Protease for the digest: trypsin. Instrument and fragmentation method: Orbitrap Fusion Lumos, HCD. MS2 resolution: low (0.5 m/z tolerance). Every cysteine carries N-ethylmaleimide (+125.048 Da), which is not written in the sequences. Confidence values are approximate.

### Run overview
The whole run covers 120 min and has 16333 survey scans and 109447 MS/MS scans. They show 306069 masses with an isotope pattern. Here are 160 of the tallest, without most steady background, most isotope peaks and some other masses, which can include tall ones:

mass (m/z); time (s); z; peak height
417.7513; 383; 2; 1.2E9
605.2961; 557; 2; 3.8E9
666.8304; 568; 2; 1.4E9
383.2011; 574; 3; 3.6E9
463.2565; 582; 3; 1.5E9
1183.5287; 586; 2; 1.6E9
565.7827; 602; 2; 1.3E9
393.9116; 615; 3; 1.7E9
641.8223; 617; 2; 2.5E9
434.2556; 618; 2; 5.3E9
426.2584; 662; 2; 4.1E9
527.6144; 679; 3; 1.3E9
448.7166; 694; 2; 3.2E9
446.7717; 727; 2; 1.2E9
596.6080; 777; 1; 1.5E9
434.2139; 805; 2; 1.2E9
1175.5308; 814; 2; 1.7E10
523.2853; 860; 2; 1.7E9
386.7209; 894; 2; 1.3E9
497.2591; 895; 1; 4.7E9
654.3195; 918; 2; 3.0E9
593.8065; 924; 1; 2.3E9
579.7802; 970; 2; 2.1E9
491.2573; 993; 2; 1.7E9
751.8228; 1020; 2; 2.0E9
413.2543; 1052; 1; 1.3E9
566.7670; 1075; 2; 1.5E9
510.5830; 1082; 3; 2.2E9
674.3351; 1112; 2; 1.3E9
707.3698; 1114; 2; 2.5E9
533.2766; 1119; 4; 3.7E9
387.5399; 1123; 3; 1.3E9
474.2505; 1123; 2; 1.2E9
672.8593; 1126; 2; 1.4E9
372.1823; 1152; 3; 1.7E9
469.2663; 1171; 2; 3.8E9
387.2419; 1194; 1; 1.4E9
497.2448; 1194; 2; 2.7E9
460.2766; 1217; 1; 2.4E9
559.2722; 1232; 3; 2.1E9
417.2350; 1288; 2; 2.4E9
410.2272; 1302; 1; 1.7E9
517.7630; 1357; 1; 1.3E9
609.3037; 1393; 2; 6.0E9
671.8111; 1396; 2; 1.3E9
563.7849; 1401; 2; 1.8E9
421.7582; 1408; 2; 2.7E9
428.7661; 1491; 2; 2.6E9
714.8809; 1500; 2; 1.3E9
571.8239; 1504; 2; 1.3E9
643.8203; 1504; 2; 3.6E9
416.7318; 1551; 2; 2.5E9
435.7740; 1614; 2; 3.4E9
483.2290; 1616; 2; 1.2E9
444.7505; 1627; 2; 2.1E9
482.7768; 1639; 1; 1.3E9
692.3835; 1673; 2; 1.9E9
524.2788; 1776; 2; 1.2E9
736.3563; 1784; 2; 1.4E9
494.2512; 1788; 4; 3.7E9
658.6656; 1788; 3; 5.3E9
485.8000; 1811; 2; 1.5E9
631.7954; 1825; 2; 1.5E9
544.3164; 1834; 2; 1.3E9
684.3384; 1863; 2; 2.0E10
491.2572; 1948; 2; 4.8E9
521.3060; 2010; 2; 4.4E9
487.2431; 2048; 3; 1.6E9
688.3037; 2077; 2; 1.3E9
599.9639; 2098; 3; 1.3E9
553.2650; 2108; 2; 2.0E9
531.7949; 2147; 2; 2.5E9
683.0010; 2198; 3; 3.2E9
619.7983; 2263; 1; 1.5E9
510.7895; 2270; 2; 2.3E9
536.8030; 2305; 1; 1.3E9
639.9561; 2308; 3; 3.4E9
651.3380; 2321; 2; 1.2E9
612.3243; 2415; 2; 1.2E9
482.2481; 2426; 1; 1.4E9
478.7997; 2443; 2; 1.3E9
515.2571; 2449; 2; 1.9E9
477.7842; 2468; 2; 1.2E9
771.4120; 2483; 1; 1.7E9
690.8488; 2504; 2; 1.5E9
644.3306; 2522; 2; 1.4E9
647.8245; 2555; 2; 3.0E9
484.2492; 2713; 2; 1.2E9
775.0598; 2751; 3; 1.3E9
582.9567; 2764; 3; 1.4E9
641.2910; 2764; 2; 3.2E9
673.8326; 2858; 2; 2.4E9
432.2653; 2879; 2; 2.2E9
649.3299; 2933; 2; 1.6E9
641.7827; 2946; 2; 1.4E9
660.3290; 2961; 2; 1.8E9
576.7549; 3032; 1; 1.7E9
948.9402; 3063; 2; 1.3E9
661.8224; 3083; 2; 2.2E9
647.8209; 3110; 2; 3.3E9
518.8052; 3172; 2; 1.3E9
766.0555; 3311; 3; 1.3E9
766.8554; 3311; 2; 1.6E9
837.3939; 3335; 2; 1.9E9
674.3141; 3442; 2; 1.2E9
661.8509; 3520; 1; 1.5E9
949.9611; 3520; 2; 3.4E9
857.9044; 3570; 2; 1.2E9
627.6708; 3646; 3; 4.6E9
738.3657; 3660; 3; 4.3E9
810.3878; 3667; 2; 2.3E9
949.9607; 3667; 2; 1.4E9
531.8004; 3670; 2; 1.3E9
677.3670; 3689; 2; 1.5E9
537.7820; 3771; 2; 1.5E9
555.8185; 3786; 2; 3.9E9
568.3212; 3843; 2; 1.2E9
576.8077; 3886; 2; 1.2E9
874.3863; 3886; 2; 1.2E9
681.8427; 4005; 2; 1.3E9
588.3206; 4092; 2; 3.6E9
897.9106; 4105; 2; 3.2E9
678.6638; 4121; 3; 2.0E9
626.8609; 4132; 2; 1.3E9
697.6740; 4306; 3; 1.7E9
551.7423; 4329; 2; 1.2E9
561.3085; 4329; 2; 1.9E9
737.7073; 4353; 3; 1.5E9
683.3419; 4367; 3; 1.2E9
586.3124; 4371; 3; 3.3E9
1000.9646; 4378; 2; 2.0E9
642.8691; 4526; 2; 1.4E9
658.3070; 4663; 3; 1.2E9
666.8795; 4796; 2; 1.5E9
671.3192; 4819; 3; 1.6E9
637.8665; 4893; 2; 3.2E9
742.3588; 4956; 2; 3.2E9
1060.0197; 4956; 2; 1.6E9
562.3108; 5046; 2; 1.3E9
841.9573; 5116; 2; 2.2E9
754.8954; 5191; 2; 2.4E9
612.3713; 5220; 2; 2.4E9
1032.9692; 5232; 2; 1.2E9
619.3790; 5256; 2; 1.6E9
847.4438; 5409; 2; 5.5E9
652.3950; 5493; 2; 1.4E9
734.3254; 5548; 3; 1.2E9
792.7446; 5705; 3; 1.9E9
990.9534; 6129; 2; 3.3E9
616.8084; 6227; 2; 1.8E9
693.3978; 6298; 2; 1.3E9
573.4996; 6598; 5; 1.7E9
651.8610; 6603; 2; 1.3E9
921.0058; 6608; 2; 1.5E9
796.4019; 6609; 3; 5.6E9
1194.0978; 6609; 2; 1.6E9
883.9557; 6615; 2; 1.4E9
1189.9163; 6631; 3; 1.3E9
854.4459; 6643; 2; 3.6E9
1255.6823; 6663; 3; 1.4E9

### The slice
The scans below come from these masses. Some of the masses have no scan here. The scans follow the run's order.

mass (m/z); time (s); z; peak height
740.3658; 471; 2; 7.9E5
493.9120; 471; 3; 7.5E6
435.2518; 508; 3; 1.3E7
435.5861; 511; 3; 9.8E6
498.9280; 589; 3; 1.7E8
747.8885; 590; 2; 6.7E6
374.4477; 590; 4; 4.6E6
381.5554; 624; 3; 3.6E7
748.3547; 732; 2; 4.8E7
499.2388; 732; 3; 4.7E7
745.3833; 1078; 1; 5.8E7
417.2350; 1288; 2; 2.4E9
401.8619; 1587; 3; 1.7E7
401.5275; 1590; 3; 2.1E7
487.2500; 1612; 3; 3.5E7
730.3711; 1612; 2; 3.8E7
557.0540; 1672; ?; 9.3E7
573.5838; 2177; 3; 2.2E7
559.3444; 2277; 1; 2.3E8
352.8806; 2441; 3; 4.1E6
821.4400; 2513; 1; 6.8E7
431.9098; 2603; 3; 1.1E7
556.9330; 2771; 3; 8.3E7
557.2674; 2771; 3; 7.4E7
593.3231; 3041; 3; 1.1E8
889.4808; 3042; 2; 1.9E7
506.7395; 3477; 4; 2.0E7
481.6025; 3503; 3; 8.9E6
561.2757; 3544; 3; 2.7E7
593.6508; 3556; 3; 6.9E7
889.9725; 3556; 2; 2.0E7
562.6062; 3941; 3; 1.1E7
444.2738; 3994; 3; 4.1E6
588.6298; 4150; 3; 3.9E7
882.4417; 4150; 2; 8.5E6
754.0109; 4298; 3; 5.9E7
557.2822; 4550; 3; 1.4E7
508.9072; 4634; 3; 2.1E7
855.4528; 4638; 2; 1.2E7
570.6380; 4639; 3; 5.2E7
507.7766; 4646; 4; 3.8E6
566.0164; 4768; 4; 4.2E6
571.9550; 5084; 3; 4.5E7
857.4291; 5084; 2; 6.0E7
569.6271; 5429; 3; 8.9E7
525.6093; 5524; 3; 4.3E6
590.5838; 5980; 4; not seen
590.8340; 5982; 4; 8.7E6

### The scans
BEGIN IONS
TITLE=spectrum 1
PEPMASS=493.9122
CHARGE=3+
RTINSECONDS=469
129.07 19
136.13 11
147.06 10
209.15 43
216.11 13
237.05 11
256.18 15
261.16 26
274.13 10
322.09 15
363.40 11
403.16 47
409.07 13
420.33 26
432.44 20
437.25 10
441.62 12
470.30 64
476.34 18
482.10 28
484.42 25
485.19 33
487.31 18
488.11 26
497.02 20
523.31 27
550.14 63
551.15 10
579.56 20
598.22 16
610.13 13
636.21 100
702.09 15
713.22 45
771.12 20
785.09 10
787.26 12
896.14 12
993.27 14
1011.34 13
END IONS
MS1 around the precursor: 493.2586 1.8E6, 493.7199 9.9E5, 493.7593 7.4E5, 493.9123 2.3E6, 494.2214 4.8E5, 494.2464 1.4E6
Candidate: AHILYHEEPENK
P(correct): 0.99
Matched peaks: {"147.06": "y1", "261.16": "y2", "487.31": "y4", "441.62": "y7^2", "523.31": "y8^2", "579.56": "y9^2", "636.21": "y10^2", "470.30": "y11^3", "209.15": "b2", "322.09": "b3", "993.27": "b8", "497.02": "b8^2", "610.13": "b10^2", "129.07": "y1-H2O", "598.22": "b5 or y5-H2O", "136.13": "imm(Y)"}

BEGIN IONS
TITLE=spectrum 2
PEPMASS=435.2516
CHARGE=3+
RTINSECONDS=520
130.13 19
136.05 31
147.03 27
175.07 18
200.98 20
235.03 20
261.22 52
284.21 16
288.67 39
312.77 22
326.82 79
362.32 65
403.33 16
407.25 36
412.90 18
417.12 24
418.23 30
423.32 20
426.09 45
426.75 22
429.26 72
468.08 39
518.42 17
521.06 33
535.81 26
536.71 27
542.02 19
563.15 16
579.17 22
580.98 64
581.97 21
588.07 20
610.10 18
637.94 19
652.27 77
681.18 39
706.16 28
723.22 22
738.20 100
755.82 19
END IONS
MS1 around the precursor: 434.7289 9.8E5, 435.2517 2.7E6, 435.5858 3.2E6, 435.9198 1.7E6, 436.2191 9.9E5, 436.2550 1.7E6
Candidate: IRHNMAIAIHK
P(correct): 0.99
Matched peaks: {"147.03": "y1", "284.21": "y2", "468.08": "y4", "407.25": "b3", "521.06": "b4", "261.22": "b4^2", "723.22": "b6", "362.32": "b6^2", "579.17": "b10^2", "326.82": "y6^2 or b5^2", "652.27": "y6 or b5", "429.26": "precursor-H2O^3"}

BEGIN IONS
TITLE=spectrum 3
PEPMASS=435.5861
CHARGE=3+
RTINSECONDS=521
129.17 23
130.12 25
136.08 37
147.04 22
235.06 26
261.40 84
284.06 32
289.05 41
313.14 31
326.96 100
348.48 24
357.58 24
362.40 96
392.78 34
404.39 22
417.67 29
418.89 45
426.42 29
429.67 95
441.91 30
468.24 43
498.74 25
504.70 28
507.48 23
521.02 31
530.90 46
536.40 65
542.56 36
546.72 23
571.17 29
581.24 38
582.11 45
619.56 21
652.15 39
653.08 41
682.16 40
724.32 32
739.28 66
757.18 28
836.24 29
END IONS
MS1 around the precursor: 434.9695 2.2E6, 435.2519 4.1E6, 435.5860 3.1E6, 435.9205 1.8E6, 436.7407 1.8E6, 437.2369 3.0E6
Candidate: IRHNMAIAIHK with an M+1 precursor
P(correct): 0.99
Matched peaks: {"147.04": "y1", "284.06": "y2", "468.24": "y4", "581.24": "y5", "521.02": "b4", "362.40": "b6^2", "836.24": "b7", "418.89": "b7^2", "326.96": "y6^2 or b5^2", "652.15": "b5 or y6"}

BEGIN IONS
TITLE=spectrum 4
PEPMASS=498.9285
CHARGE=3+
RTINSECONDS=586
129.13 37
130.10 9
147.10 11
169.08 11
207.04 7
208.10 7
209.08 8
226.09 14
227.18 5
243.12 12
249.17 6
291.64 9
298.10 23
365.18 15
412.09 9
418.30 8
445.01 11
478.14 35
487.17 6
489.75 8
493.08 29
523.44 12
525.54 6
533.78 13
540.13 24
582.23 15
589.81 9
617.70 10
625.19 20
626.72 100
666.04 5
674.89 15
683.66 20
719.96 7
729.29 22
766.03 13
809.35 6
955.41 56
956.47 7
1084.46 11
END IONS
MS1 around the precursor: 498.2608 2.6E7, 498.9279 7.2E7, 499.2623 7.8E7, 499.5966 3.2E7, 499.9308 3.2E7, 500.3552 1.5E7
Candidate: KNPAEPEFHQAVK
P(correct): 0.99
Matched peaks: {"147.10": "y1", "582.23": "y5", "291.64": "y5^2", "729.29": "y6", "365.18": "y6^2", "955.41": "y8", "478.14": "y8^2", "1084.46": "y9", "626.72": "y11^2", "418.30": "y11^3", "683.66": "y12^2", "243.12": "b2", "540.13": "b5", "525.54": "b9^2", "589.81": "b10^2", "625.19": "b11^2", "129.13": "y1-H2O", "533.78": "y9-H2O^2", "617.70": "y11-H2O^2", "226.09": "b2-NH3", "674.89": "b12^2 or y12-H2O^2", "493.08": "precursor-H2O^3", "956.47": "y8 13C"}

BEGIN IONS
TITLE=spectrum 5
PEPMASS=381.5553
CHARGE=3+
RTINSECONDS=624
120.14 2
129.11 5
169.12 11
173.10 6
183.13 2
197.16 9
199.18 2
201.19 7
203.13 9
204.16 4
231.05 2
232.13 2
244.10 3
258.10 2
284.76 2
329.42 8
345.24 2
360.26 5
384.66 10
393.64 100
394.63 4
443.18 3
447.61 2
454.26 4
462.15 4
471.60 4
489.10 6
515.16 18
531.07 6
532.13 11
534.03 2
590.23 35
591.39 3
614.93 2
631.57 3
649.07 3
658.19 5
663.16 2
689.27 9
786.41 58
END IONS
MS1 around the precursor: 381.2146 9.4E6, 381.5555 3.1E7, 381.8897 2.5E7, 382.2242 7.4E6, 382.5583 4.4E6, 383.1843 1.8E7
Candidate: ISGVPVTEGRK
P(correct): 0.99
Matched peaks: {"360.26": "y3", "489.10": "y4", "590.23": "y5", "689.27": "y6", "345.24": "y6^2", "786.41": "y7", "393.64": "y7^2", "443.18": "y8^2", "515.16": "y10^2", "201.19": "b2", "258.10": "b3", "454.26": "b5", "129.11": "y1-H2O", "384.66": "y7-H2O^2", "183.13": "b2-H2O", "173.10": "a2", "591.39": "y5 13C"}

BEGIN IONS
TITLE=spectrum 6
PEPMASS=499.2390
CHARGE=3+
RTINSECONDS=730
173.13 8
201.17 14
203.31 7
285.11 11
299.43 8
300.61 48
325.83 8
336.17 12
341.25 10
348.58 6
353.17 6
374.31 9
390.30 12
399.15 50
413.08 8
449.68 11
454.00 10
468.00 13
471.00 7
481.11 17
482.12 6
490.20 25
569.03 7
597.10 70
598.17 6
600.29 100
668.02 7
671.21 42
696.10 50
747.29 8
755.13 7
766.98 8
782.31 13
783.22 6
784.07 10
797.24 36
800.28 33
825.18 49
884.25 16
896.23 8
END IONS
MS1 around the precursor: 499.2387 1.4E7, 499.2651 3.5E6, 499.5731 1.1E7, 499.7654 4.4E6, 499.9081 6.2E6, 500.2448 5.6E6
Candidate: SHQDEVEAPENIK
P(correct): 0.99
Matched peaks: {"374.31": "y3", "600.29": "y5", "300.61": "y5^2", "671.21": "y6", "336.17": "y6^2", "800.28": "y7", "353.17": "b3", "468.00": "b4", "597.10": "b5", "696.10": "b6", "348.58": "b6^2", "825.18": "b7", "413.08": "b7^2", "896.23": "b8", "782.31": "y7-H2O", "569.03": "a5", "598.17": "b5 13C"}

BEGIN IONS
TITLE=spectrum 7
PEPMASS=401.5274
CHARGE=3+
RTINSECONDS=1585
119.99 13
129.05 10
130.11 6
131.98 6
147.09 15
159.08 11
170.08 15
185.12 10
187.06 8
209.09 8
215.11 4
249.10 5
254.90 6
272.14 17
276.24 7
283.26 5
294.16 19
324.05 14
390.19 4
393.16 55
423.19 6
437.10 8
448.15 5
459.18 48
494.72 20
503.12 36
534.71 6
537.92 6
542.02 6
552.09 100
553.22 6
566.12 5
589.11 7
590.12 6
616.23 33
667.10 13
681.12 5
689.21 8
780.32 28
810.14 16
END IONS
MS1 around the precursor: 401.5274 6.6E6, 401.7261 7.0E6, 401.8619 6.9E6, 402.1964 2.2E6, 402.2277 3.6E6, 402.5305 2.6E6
Candidate: VDAHLEDEFK
P(correct): 0.99
Matched peaks: {"147.09": "y1", "294.16": "y2", "459.18": "y7^2", "494.72": "y8^2", "552.09": "y9^2", "215.11": "b2", "129.05": "y1-H2O", "187.06": "a2", "780.32": "y6 or b7", "119.99": "imm(F)"}

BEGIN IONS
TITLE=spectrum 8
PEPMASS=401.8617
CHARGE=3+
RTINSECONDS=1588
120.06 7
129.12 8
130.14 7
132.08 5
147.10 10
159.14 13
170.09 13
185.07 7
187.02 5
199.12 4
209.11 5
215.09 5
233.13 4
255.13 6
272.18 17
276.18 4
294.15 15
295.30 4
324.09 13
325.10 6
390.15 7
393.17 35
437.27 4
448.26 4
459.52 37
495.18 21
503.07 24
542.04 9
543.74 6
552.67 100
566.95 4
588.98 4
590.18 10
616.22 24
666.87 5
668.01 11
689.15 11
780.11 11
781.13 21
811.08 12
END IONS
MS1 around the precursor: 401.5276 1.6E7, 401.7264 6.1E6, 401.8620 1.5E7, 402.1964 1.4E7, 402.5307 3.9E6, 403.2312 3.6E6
Candidate: VDAHLEDEFK with an M+1 precursor
P(correct): 0.99
Matched peaks: {"147.10": "y1", "294.15": "y2", "459.52": "y7^2", "495.18": "y8^2", "552.67": "y9^2", "215.09": "b2", "187.02": "a2", "324.09": "b6-H2O^2 or y8-H2O^3", "780.11": "b7 or y6", "120.06": "imm(F)"}

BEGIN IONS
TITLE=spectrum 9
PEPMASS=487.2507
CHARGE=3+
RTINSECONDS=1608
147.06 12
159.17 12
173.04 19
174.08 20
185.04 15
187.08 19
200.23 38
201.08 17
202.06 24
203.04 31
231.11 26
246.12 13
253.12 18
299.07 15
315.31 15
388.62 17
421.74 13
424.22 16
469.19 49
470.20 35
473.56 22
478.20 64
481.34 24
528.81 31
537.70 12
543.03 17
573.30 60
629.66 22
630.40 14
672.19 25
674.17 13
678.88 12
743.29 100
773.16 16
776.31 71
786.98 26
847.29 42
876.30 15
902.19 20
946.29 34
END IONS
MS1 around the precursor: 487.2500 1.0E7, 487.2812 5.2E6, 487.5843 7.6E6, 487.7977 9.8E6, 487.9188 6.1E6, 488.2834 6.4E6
Candidate: NSIAQVAPHYTMK
P(correct): 0.99
Matched peaks: {"147.06": "y1", "776.31": "y6", "388.62": "y6^2", "847.29": "y7", "424.22": "y7^2", "946.29": "y8", "473.56": "y8^2", "537.70": "y9^2", "573.30": "y10^2", "629.66": "y11^2", "202.06": "b2", "185.04": "b2-NH3", "174.08": "a2", "481.34": "precursor-H2O^3"}

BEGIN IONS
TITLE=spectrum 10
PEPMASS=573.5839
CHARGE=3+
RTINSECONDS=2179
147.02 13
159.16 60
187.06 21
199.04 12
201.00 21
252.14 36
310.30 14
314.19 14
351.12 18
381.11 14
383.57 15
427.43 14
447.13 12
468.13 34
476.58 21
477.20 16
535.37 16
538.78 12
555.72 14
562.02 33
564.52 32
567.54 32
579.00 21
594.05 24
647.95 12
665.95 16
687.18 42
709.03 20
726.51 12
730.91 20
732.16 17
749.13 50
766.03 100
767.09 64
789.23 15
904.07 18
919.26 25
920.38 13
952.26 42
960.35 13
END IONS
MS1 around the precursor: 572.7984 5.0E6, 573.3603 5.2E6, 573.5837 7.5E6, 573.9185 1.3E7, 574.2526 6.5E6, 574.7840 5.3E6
Candidate: NHVCSTWGDFHYK
P(correct): 0.99
Matched peaks: {"147.02": "y1", "447.13": "y3", "594.05": "y4", "709.03": "y5", "766.03": "y6", "383.57": "y6^2", "952.26": "y7", "476.58": "y7^2", "252.14": "b2", "351.12": "b3", "579.00": "b4", "665.95": "b5", "477.20": "b7^2", "647.95": "b5-H2O", "749.13": "b6-H2O or y6-NH3", "567.54": "precursor-H2O^3", "159.16": "imm(W)"}

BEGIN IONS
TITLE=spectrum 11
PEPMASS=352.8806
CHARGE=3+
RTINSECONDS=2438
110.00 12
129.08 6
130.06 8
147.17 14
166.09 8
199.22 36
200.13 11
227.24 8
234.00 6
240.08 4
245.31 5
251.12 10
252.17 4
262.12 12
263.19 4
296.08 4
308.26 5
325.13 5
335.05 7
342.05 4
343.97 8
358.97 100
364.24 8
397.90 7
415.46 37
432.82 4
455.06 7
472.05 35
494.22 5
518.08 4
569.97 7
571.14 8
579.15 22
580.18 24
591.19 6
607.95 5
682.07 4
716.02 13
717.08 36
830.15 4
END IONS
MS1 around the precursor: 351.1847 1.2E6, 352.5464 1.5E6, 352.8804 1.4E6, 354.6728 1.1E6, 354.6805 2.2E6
Candidate: IIIHGFIDK with an M+1 precursor
P(correct): 0.90
Matched peaks: {"147.17": "y1", "262.12": "y2", "579.15": "y5", "358.97": "y6^2", "415.46": "y7^2", "472.05": "y8^2", "227.24": "b2", "397.90": "b7^2", "129.08": "y1-H2O", "130.06": "y1-NH3", "199.22": "a2", "110.00": "imm(H)"}

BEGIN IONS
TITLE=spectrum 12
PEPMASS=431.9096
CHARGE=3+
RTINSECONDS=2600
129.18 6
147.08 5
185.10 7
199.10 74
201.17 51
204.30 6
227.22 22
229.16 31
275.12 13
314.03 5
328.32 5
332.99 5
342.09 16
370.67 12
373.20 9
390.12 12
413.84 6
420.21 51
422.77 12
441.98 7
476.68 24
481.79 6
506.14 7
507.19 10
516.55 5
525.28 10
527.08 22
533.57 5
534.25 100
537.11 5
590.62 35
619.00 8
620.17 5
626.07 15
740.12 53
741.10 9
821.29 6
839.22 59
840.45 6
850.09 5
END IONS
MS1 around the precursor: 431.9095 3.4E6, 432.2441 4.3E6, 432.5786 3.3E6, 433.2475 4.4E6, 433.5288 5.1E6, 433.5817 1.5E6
Candidate: LLDIVNVHDAGK
P(correct): 0.99
Matched peaks: {"147.08": "y1", "275.12": "y3", "390.12": "y4", "527.08": "y5", "626.07": "y6", "740.12": "y7", "370.67": "y7^2", "839.22": "y8", "420.21": "y8^2", "476.68": "y9^2", "534.25": "y10^2", "590.62": "y11^2", "227.22": "b2", "342.09": "b3", "821.29": "y8-H2O", "525.28": "y10-H2O^2", "199.10": "a2", "741.10": "y7 13C"}

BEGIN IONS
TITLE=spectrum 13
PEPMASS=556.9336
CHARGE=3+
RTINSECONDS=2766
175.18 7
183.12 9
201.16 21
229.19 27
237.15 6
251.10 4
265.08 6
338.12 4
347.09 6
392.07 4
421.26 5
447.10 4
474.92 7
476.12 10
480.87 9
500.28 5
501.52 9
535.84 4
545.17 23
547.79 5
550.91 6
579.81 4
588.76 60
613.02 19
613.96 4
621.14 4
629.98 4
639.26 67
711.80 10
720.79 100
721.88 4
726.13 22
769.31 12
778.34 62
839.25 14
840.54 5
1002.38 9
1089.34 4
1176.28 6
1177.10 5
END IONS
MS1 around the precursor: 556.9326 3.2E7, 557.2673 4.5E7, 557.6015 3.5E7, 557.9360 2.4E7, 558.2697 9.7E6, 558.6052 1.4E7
Candidate: LDYTSSYILHEGDR
P(correct): 0.99
Matched peaks: {"175.18": "y1", "347.09": "y3", "476.12": "y4", "613.02": "y5", "726.13": "y6", "839.25": "y7", "1002.38": "y8", "501.52": "y8^2", "1089.34": "y9", "545.17": "y9^2", "1176.28": "y10", "588.76": "y10^2", "639.26": "y11^2", "720.79": "y12^2", "480.87": "y12^3", "778.34": "y13^2", "229.19": "b2", "392.07": "b3", "579.81": "y10-H2O^2", "711.80": "y12-H2O^2", "769.31": "y13-H2O^2", "201.16": "a2", "550.91": "precursor-H2O^3", "613.96": "y5 13C", "1177.10": "y10 13C"}

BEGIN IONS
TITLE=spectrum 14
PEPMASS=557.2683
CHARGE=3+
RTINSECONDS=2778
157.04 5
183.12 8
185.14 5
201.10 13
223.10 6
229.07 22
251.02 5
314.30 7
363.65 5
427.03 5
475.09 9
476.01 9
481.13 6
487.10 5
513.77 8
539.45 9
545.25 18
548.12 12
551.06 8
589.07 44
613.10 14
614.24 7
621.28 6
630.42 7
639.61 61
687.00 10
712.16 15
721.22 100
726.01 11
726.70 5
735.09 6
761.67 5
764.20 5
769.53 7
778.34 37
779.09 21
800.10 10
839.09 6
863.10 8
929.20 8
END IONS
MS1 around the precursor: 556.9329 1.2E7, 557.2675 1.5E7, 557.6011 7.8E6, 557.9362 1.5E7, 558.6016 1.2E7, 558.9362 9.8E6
Candidate: LDYTSSYILHEGDR with an M+1 precursor
P(correct): 0.99
Matched peaks: {"613.10": "y5", "726.01": "y6", "545.25": "y9^2", "589.07": "y10^2", "639.61": "y11^2", "721.22": "y12^2", "778.34": "y13^2", "229.07": "b2", "157.04": "y1-H2O", "201.10": "a2", "475.09": "b4-H2O or y12-H2O^3", "712.16": "y12-NH3^2 or y12-H2O^2", "551.06": "precursor-H2O^3", "614.24": "y5 13C"}

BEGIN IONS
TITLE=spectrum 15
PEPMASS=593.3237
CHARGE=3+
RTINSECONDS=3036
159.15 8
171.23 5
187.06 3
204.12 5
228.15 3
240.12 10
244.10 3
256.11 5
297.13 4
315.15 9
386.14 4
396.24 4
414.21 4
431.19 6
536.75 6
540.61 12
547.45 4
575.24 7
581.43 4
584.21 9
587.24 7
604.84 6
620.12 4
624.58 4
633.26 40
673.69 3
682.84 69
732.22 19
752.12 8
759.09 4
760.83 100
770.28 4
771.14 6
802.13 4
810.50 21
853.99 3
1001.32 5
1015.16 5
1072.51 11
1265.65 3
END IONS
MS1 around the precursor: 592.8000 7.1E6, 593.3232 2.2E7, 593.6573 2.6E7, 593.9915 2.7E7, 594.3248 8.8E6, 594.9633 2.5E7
Candidate: ASVGVVGNGEHNLINIGK
P(correct): 0.99
Matched peaks: {"204.12": "y2", "431.19": "y4", "604.84": "y11^2", "1265.65": "y12", "633.26": "y12^2", "682.84": "y13^2", "732.22": "y14^2", "760.83": "y15^2", "810.50": "y16^2", "540.61": "y16^3", "853.99": "y17^2", "315.15": "b4", "187.06": "y2-NH3", "240.12": "b3-H2O", "297.13": "b4-H2O", "396.24": "b5-H2O"}

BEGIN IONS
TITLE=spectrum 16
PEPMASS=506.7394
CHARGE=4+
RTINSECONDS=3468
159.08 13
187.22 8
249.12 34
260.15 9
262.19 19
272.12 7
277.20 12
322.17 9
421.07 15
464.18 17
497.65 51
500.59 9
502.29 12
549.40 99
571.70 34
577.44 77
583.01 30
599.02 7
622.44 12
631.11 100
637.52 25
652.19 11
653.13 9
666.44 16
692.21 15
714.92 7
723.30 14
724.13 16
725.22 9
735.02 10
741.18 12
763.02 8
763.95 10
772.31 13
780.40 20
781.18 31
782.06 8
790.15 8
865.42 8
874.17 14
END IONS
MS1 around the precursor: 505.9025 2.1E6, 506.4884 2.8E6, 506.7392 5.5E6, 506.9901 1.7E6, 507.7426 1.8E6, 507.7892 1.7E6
Candidate: IYWDNAYGIHHLYDDK with an M+1 precursor
P(correct): 0.99
Matched peaks: {"262.19": "y2", "549.40": "y9^2", "631.11": "y10^2", "421.07": "y10^3", "666.44": "y11^2", "723.30": "y12^2", "781.18": "y13^2", "874.17": "y14^2", "637.52": "y15^3", "277.20": "b2", "692.21": "b5", "249.12": "a2", "502.29": "precursor-H2O^4", "159.08": "imm(W)"}

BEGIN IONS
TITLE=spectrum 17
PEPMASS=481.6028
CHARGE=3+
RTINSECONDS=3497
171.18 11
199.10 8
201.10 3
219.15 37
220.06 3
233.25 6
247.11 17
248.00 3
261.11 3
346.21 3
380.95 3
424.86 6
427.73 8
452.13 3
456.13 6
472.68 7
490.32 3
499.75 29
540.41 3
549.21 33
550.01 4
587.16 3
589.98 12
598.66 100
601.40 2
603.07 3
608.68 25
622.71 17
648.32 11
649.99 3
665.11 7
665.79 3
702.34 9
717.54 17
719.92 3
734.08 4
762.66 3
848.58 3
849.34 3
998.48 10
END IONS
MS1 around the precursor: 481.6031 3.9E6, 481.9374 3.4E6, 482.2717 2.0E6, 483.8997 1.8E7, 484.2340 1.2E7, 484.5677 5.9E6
Candidate: FVVVSGHGLIQMR
P(correct): 0.99
Matched peaks: {"717.54": "y6", "427.73": "y7^2", "456.13": "y8^2", "998.48": "y9", "499.75": "y9^2", "549.21": "y10^2", "598.66": "y11^2", "648.32": "y12^2", "247.11": "b2", "346.21": "b3", "540.41": "y10-H2O^2", "589.98": "y11-H2O^2", "219.15": "a2"}

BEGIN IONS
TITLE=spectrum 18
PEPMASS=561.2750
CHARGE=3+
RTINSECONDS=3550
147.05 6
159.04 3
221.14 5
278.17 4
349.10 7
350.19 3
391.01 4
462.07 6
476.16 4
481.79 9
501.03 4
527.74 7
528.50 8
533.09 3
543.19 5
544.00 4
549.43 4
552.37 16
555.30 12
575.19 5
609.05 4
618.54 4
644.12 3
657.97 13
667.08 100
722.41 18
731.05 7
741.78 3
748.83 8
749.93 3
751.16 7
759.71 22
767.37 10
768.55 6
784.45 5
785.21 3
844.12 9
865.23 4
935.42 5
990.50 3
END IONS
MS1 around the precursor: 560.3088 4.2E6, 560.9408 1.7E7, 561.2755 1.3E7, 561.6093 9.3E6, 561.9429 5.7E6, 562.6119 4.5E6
Candidate: YGQPSFHTSVADMLK with an M+1 precursor
P(correct): 0.99
Matched peaks: {"147.05": "y1", "391.01": "y3", "618.54": "y11^2", "667.08": "y12^2", "731.05": "y13^2", "759.71": "y14^2", "221.14": "b2", "349.10": "b3", "533.09": "b5", "657.97": "y12-H2O^2", "481.79": "y13-H2O^3", "555.30": "precursor-H2O^3"}

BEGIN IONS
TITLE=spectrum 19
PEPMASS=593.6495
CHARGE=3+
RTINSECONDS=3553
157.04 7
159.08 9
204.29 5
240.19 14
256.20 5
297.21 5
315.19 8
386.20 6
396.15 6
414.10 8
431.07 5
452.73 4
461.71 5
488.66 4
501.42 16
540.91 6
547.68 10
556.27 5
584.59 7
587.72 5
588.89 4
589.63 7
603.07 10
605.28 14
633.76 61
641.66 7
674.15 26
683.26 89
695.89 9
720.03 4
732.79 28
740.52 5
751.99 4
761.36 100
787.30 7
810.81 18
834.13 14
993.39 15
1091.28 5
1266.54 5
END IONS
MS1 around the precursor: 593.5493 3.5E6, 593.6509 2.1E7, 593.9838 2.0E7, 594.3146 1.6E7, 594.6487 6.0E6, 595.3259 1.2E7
Relative to scan 15, the neutral mass is about 0.98 Da heavier. The peaks in common include scan 15's b4, y2, y4, y11^2, y13^2 and y16^2.
Candidate: ASVGVVGN[Deamidated]GEHNLINIGK
P(correct): 0.95
Matched peaks: {"204.29": "y2", "431.07": "y4", "547.68": "y10^2", "605.28": "y11^2", "1266.54": "y12", "633.76": "y12^2", "683.26": "y13^2", "732.79": "y14^2", "761.36": "y15^2", "810.81": "y16^2", "159.08": "b2", "315.19": "b4", "414.10": "b5", "240.19": "b3-H2O", "297.21": "b4-H2O", "396.15": "b5-H2O", "587.72": "precursor-H2O^3"}

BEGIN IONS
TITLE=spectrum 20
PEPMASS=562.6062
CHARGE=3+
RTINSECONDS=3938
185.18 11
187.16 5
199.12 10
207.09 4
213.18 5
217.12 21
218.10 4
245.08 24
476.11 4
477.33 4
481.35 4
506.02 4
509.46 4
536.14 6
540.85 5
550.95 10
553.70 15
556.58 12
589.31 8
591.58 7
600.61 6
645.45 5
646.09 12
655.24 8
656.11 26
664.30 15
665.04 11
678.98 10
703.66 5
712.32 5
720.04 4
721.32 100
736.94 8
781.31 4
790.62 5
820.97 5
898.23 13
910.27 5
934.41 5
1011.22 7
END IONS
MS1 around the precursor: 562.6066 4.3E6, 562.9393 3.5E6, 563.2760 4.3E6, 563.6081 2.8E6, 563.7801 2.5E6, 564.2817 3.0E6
Candidate: DELQEHLTMLEEAK
P(correct): 0.99
Matched peaks: {"476.11": "y4", "589.31": "y5", "934.41": "y8", "536.14": "y9^2", "665.04": "y11^2", "721.32": "y12^2", "481.35": "y12^3", "245.08": "b2", "712.32": "y12-H2O^2", "217.12": "a2", "656.11": "y11-H2O^2 or y11-NH3^2", "556.58": "precursor-H2O^3"}

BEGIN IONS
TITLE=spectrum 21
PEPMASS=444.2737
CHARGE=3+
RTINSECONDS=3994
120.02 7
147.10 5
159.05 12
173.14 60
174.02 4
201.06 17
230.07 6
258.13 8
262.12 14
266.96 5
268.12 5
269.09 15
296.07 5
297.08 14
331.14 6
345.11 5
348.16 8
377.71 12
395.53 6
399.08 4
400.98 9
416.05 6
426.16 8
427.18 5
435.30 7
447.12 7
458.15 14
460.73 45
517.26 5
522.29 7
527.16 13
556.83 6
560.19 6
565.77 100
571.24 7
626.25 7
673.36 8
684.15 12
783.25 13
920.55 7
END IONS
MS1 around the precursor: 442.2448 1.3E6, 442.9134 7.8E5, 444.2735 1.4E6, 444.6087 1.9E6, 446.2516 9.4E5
Candidate: TVPLHVILPVDK
P(correct): 0.99
Matched peaks: {"147.10": "y1", "262.12": "y2", "458.15": "y4", "571.24": "y5", "684.15": "y6", "783.25": "y7", "920.55": "y8", "460.73": "y8^2", "517.26": "y9^2", "565.77": "y10^2", "377.71": "y10^3", "201.06": "b2", "556.83": "y10-H2O^2", "173.14": "a2"}

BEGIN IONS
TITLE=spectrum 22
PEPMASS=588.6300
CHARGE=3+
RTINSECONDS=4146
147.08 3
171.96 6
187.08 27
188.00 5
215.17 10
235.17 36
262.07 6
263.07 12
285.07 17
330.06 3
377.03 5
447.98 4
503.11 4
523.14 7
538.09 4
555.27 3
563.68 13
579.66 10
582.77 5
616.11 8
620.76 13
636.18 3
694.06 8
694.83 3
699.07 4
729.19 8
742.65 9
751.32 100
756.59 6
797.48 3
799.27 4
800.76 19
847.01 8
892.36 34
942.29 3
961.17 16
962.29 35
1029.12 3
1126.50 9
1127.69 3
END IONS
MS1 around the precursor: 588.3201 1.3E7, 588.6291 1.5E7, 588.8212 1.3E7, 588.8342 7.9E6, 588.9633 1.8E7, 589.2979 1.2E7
Candidate: YVNFNPTEYLGYRK
P(correct): 0.99
Matched peaks: {"147.08": "y1", "523.14": "y4", "262.07": "y4^2", "636.18": "y5", "799.27": "y6", "1126.50": "y9", "563.68": "y9^2", "620.76": "y10^2", "694.06": "y11^2", "751.32": "y12^2", "263.07": "b2", "377.03": "b3", "285.07": "y2-H2O", "235.17": "a2", "742.65": "y12-H2O^2 or y12-NH3^2", "582.77": "precursor-H2O^3", "1127.69": "y9 13C"}

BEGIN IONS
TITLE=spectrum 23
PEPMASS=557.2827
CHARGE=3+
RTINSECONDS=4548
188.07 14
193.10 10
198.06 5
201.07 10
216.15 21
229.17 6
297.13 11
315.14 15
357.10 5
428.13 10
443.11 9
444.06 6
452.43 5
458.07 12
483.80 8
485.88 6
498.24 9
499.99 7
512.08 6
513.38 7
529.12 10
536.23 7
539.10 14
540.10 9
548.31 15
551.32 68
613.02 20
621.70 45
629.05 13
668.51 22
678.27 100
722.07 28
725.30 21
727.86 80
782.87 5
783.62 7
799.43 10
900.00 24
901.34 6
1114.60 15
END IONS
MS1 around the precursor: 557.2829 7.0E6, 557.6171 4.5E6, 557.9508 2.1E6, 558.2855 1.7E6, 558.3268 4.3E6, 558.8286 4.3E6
Candidate: NTVLQDVTAVMHEGR
P(correct): 0.99
Matched peaks: {"498.24": "y4", "629.05": "y5", "799.43": "y7", "1114.60": "y10", "621.70": "y11^2", "678.27": "y12^2", "727.86": "y13^2", "485.88": "y13^3", "216.15": "b2", "315.14": "b3", "428.13": "b4", "198.06": "b2-H2O", "297.13": "b3-H2O", "188.07": "a2", "551.32": "precursor-H2O^3"}

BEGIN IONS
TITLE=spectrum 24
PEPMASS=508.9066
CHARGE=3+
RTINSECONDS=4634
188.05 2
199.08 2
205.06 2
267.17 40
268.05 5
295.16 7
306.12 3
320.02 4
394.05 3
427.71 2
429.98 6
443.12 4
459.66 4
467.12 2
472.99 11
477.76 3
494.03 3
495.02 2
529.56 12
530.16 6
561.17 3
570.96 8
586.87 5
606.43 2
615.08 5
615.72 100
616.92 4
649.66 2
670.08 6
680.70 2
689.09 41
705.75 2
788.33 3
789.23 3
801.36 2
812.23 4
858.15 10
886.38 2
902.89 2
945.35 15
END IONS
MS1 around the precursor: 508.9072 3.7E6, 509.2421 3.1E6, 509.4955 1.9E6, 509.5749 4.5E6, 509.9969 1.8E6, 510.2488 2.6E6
Candidate: FFGDISGMVQHMR
P(correct): 0.99
Matched peaks: {"306.12": "y2", "443.12": "y3", "570.96": "y4", "801.36": "y6", "858.15": "y7", "945.35": "y8", "472.99": "y8^2", "529.56": "y9^2", "615.72": "y11^2", "689.09": "y12^2", "295.16": "b2", "467.12": "b4", "477.76": "b9^2", "267.17": "a2"}

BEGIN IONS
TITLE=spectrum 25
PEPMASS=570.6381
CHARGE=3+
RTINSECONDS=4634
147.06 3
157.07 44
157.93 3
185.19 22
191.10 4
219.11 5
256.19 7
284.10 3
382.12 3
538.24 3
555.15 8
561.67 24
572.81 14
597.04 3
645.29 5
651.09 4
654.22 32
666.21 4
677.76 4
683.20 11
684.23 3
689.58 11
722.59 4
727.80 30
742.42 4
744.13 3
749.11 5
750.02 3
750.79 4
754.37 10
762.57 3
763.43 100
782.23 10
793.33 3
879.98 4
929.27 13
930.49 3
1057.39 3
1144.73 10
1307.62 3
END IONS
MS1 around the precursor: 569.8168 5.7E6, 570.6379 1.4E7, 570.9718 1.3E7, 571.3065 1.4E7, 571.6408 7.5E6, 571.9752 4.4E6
Candidate: AIAFYSQFVQGTLHK
P(correct): 0.99
Matched peaks: {"147.06": "y1", "284.10": "y2", "555.15": "y5", "683.20": "y6", "929.27": "y8", "1057.39": "y9", "1144.73": "y10", "572.81": "y10^2", "1307.62": "y11", "654.22": "y11^2", "727.80": "y12^2", "763.43": "y13^2", "185.19": "b2", "256.19": "b3", "666.21": "y6-NH3", "645.29": "y11-H2O^2", "754.37": "y13-H2O^2", "157.07": "a2", "782.23": "y7 or b14^2", "684.23": "y6 13C"}

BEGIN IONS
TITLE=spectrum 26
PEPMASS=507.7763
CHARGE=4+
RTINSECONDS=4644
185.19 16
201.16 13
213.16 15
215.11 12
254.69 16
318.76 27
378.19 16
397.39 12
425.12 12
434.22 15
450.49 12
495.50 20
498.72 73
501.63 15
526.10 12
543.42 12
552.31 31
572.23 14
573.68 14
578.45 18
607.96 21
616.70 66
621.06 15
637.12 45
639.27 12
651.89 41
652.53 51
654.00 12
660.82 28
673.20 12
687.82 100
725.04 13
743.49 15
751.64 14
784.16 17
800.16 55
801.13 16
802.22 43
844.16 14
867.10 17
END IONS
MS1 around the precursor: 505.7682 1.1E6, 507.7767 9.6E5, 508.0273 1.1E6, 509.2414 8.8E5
Candidate: PVDLTQAAENSVHAVVHIK
P(correct): 0.90
Matched peaks: {"397.39": "y3", "495.50": "y9^2", "552.31": "y10^2", "616.70": "y11^2", "652.53": "y12^2", "687.82": "y13^2", "802.22": "y15^2", "425.12": "b4", "526.10": "b5", "578.45": "y5-NH3"}

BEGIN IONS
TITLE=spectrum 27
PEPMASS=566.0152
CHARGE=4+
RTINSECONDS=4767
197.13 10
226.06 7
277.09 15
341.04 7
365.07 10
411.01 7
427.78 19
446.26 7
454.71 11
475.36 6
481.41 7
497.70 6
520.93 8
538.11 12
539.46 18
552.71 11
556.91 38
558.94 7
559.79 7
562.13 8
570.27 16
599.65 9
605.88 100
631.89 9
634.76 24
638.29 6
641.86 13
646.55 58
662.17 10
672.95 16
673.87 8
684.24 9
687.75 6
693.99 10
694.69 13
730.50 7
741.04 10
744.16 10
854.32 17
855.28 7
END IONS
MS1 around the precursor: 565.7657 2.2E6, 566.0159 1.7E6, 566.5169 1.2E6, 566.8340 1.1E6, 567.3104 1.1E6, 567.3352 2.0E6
Candidate: unassigned

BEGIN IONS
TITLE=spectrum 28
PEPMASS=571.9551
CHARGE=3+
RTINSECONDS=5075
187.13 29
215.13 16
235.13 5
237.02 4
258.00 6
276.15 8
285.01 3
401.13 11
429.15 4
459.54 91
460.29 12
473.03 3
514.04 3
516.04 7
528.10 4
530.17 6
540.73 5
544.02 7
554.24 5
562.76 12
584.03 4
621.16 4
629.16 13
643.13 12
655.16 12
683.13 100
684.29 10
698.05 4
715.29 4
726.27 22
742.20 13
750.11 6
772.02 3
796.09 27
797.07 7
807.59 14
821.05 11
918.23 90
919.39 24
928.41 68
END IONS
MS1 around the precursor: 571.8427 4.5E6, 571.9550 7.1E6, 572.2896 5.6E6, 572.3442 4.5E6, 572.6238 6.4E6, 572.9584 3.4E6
Candidate: HVFDAIIPAEMVDEK
P(correct): 0.99
Matched peaks: {"276.15": "y2", "621.16": "y5", "750.11": "y6", "821.05": "y7", "918.23": "y8", "459.54": "y8^2", "516.04": "y9^2", "237.02": "b2", "683.13": "b6", "796.09": "b7", "258.00": "y2-H2O", "473.03": "y4-NH3", "655.16": "a6", "684.29": "b6 13C", "797.07": "b7 13C", "919.39": "y8 13C"}

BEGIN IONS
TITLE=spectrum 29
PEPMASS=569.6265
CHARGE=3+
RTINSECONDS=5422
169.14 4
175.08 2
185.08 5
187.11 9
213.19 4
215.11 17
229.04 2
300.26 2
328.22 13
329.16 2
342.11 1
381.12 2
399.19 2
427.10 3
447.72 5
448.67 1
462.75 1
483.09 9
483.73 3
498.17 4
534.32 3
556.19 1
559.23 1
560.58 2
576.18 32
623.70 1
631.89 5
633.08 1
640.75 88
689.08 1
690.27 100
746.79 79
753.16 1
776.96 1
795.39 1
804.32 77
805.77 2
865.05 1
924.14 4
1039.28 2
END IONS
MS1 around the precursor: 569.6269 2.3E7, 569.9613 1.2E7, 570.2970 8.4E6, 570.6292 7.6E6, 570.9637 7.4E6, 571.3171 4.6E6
Candidate: VDIVEWASFTPMRR
P(correct): 0.99
Matched peaks: {"447.72": "y7^2", "483.09": "y8^2", "576.18": "y9^2", "640.75": "y10^2", "690.27": "y11^2", "746.79": "y12^2", "804.32": "y13^2", "215.11": "b2", "328.22": "b3", "427.10": "b4", "631.89": "y10-H2O^2", "187.11": "a2"}

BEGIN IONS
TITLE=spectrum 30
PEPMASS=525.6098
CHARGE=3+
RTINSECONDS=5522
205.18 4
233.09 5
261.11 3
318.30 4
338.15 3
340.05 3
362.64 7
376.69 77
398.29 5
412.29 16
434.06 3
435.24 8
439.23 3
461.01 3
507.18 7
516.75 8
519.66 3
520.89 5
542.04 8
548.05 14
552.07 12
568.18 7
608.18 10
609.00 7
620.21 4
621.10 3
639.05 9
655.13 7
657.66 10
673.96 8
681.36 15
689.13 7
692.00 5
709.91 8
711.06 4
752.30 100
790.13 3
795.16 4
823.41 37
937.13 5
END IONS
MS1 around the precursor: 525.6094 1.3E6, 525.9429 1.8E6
Candidate: MGHIELAAPISHIW
P(correct): 0.99
Matched peaks: {"205.18": "y1", "823.41": "y7", "439.23": "b4", "568.18": "b5", "681.36": "b6", "376.69": "b7^2", "620.21": "b12-H2O^2", "412.29": "y7^2 or b8^2", "752.30": "y6 or b7"}

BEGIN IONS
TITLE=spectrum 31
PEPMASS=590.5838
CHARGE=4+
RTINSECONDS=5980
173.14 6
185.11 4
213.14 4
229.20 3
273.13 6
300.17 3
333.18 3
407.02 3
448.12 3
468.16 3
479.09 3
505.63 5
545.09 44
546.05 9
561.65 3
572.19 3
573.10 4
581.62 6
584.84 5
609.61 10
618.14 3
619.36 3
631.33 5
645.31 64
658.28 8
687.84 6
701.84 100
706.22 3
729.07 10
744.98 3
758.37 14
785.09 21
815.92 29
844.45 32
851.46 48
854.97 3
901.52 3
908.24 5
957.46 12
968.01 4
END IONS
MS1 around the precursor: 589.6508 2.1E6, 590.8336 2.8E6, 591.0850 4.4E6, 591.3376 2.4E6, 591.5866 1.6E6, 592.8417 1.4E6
Candidate: VRLYRPFSAQALIDAIPDSVK
P(correct): 0.99
Matched peaks: {"333.18": "y3", "448.12": "y4", "545.09": "y5", "273.13": "y5^2", "658.28": "y6", "729.07": "y7", "844.45": "y8", "957.46": "y9", "479.09": "y9^2", "185.11": "b3^2", "785.09": "b6", "609.61": "b10^2", "645.31": "b11^2", "701.84": "b12^2", "758.37": "b13^2", "815.92": "b14^2", "851.46": "b15^2", "546.05": "y5 13C"}

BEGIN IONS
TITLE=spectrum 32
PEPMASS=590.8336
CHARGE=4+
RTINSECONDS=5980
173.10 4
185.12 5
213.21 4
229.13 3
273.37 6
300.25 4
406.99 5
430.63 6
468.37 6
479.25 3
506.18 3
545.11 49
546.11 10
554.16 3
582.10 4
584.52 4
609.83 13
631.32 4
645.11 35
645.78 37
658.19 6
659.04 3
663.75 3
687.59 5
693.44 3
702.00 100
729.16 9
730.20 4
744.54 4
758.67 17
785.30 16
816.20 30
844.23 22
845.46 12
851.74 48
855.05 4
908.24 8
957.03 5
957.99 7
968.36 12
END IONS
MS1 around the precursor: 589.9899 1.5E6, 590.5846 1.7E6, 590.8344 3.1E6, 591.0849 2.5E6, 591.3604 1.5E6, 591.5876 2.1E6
Candidate: VRLYRPFSAQALIDAIPDSVK with an M+1 precursor
P(correct): 0.99
Matched peaks: {"545.11": "y5", "658.19": "y6", "729.16": "y7", "844.23": "y8", "479.25": "y9^2", "185.12": "b3^2", "785.30": "b6", "609.83": "b10^2", "645.78": "b11^2", "758.67": "b13^2", "816.20": "b14^2", "851.74": "b15^2", "908.24": "b16^2", "702.00": "b12^2 or y19^3", "546.11": "y5 13C", "659.04": "y6 13C", "730.20": "y7 13C"}

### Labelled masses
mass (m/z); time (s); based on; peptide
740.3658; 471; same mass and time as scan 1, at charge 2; AHILYHEEPENK
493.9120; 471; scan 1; AHILYHEEPENK
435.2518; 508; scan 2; IRHNMAIAIHK
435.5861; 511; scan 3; IRHNMAIAIHK with an M+1 precursor
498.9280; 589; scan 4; KNPAEPEFHQAVK
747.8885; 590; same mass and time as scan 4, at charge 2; KNPAEPEFHQAVK
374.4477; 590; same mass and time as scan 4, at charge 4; KNPAEPEFHQAVK
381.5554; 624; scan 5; ISGVPVTEGRK
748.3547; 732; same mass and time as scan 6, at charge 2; SHQDEVEAPENIK
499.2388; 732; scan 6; SHQDEVEAPENIK
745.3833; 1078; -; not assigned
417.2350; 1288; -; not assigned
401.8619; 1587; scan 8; VDAHLEDEFK with an M+1 precursor
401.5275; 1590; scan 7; VDAHLEDEFK
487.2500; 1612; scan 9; NSIAQVAPHYTMK
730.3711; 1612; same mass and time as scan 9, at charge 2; NSIAQVAPHYTMK
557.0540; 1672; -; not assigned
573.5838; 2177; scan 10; NHVCSTWGDFHYK
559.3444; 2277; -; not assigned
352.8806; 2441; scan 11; IIIHGFIDK with an M+1 precursor
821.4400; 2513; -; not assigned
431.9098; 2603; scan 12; LLDIVNVHDAGK
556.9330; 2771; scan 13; LDYTSSYILHEGDR
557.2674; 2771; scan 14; LDYTSSYILHEGDR with an M+1 precursor
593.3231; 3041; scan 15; ASVGVVGNGEHNLINIGK
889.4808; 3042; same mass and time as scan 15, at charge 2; ASVGVVGNGEHNLINIGK
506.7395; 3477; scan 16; IYWDNAYGIHHLYDDK with an M+1 precursor
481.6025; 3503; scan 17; FVVVSGHGLIQMR
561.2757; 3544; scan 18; YGQPSFHTSVADMLK with an M+1 precursor
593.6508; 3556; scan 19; ASVGVVGN[Deamidated]GEHNLINIGK
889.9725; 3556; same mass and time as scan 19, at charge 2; ASVGVVGN[Deamidated]GEHNLINIGK
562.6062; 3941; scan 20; DELQEHLTMLEEAK
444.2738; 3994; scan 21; TVPLHVILPVDK
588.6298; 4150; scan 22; YVNFNPTEYLGYRK
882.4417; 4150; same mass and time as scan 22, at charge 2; YVNFNPTEYLGYRK
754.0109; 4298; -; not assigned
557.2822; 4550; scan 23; NTVLQDVTAVMHEGR
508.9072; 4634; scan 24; FFGDISGMVQHMR
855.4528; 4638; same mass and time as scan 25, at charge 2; AIAFYSQFVQGTLHK
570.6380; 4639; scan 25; AIAFYSQFVQGTLHK
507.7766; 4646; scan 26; PVDLTQAAENSVHAVVHIK
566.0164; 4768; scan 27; not assigned
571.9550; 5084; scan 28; HVFDAIIPAEMVDEK
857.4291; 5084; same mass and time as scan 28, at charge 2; HVFDAIIPAEMVDEK
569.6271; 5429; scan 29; VDIVEWASFTPMRR
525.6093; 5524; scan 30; MGHIELAAPISHIW
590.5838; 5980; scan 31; VRLYRPFSAQALIDAIPDSVK
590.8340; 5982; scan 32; VRLYRPFSAQALIDAIPDSVK with an M+1 precursor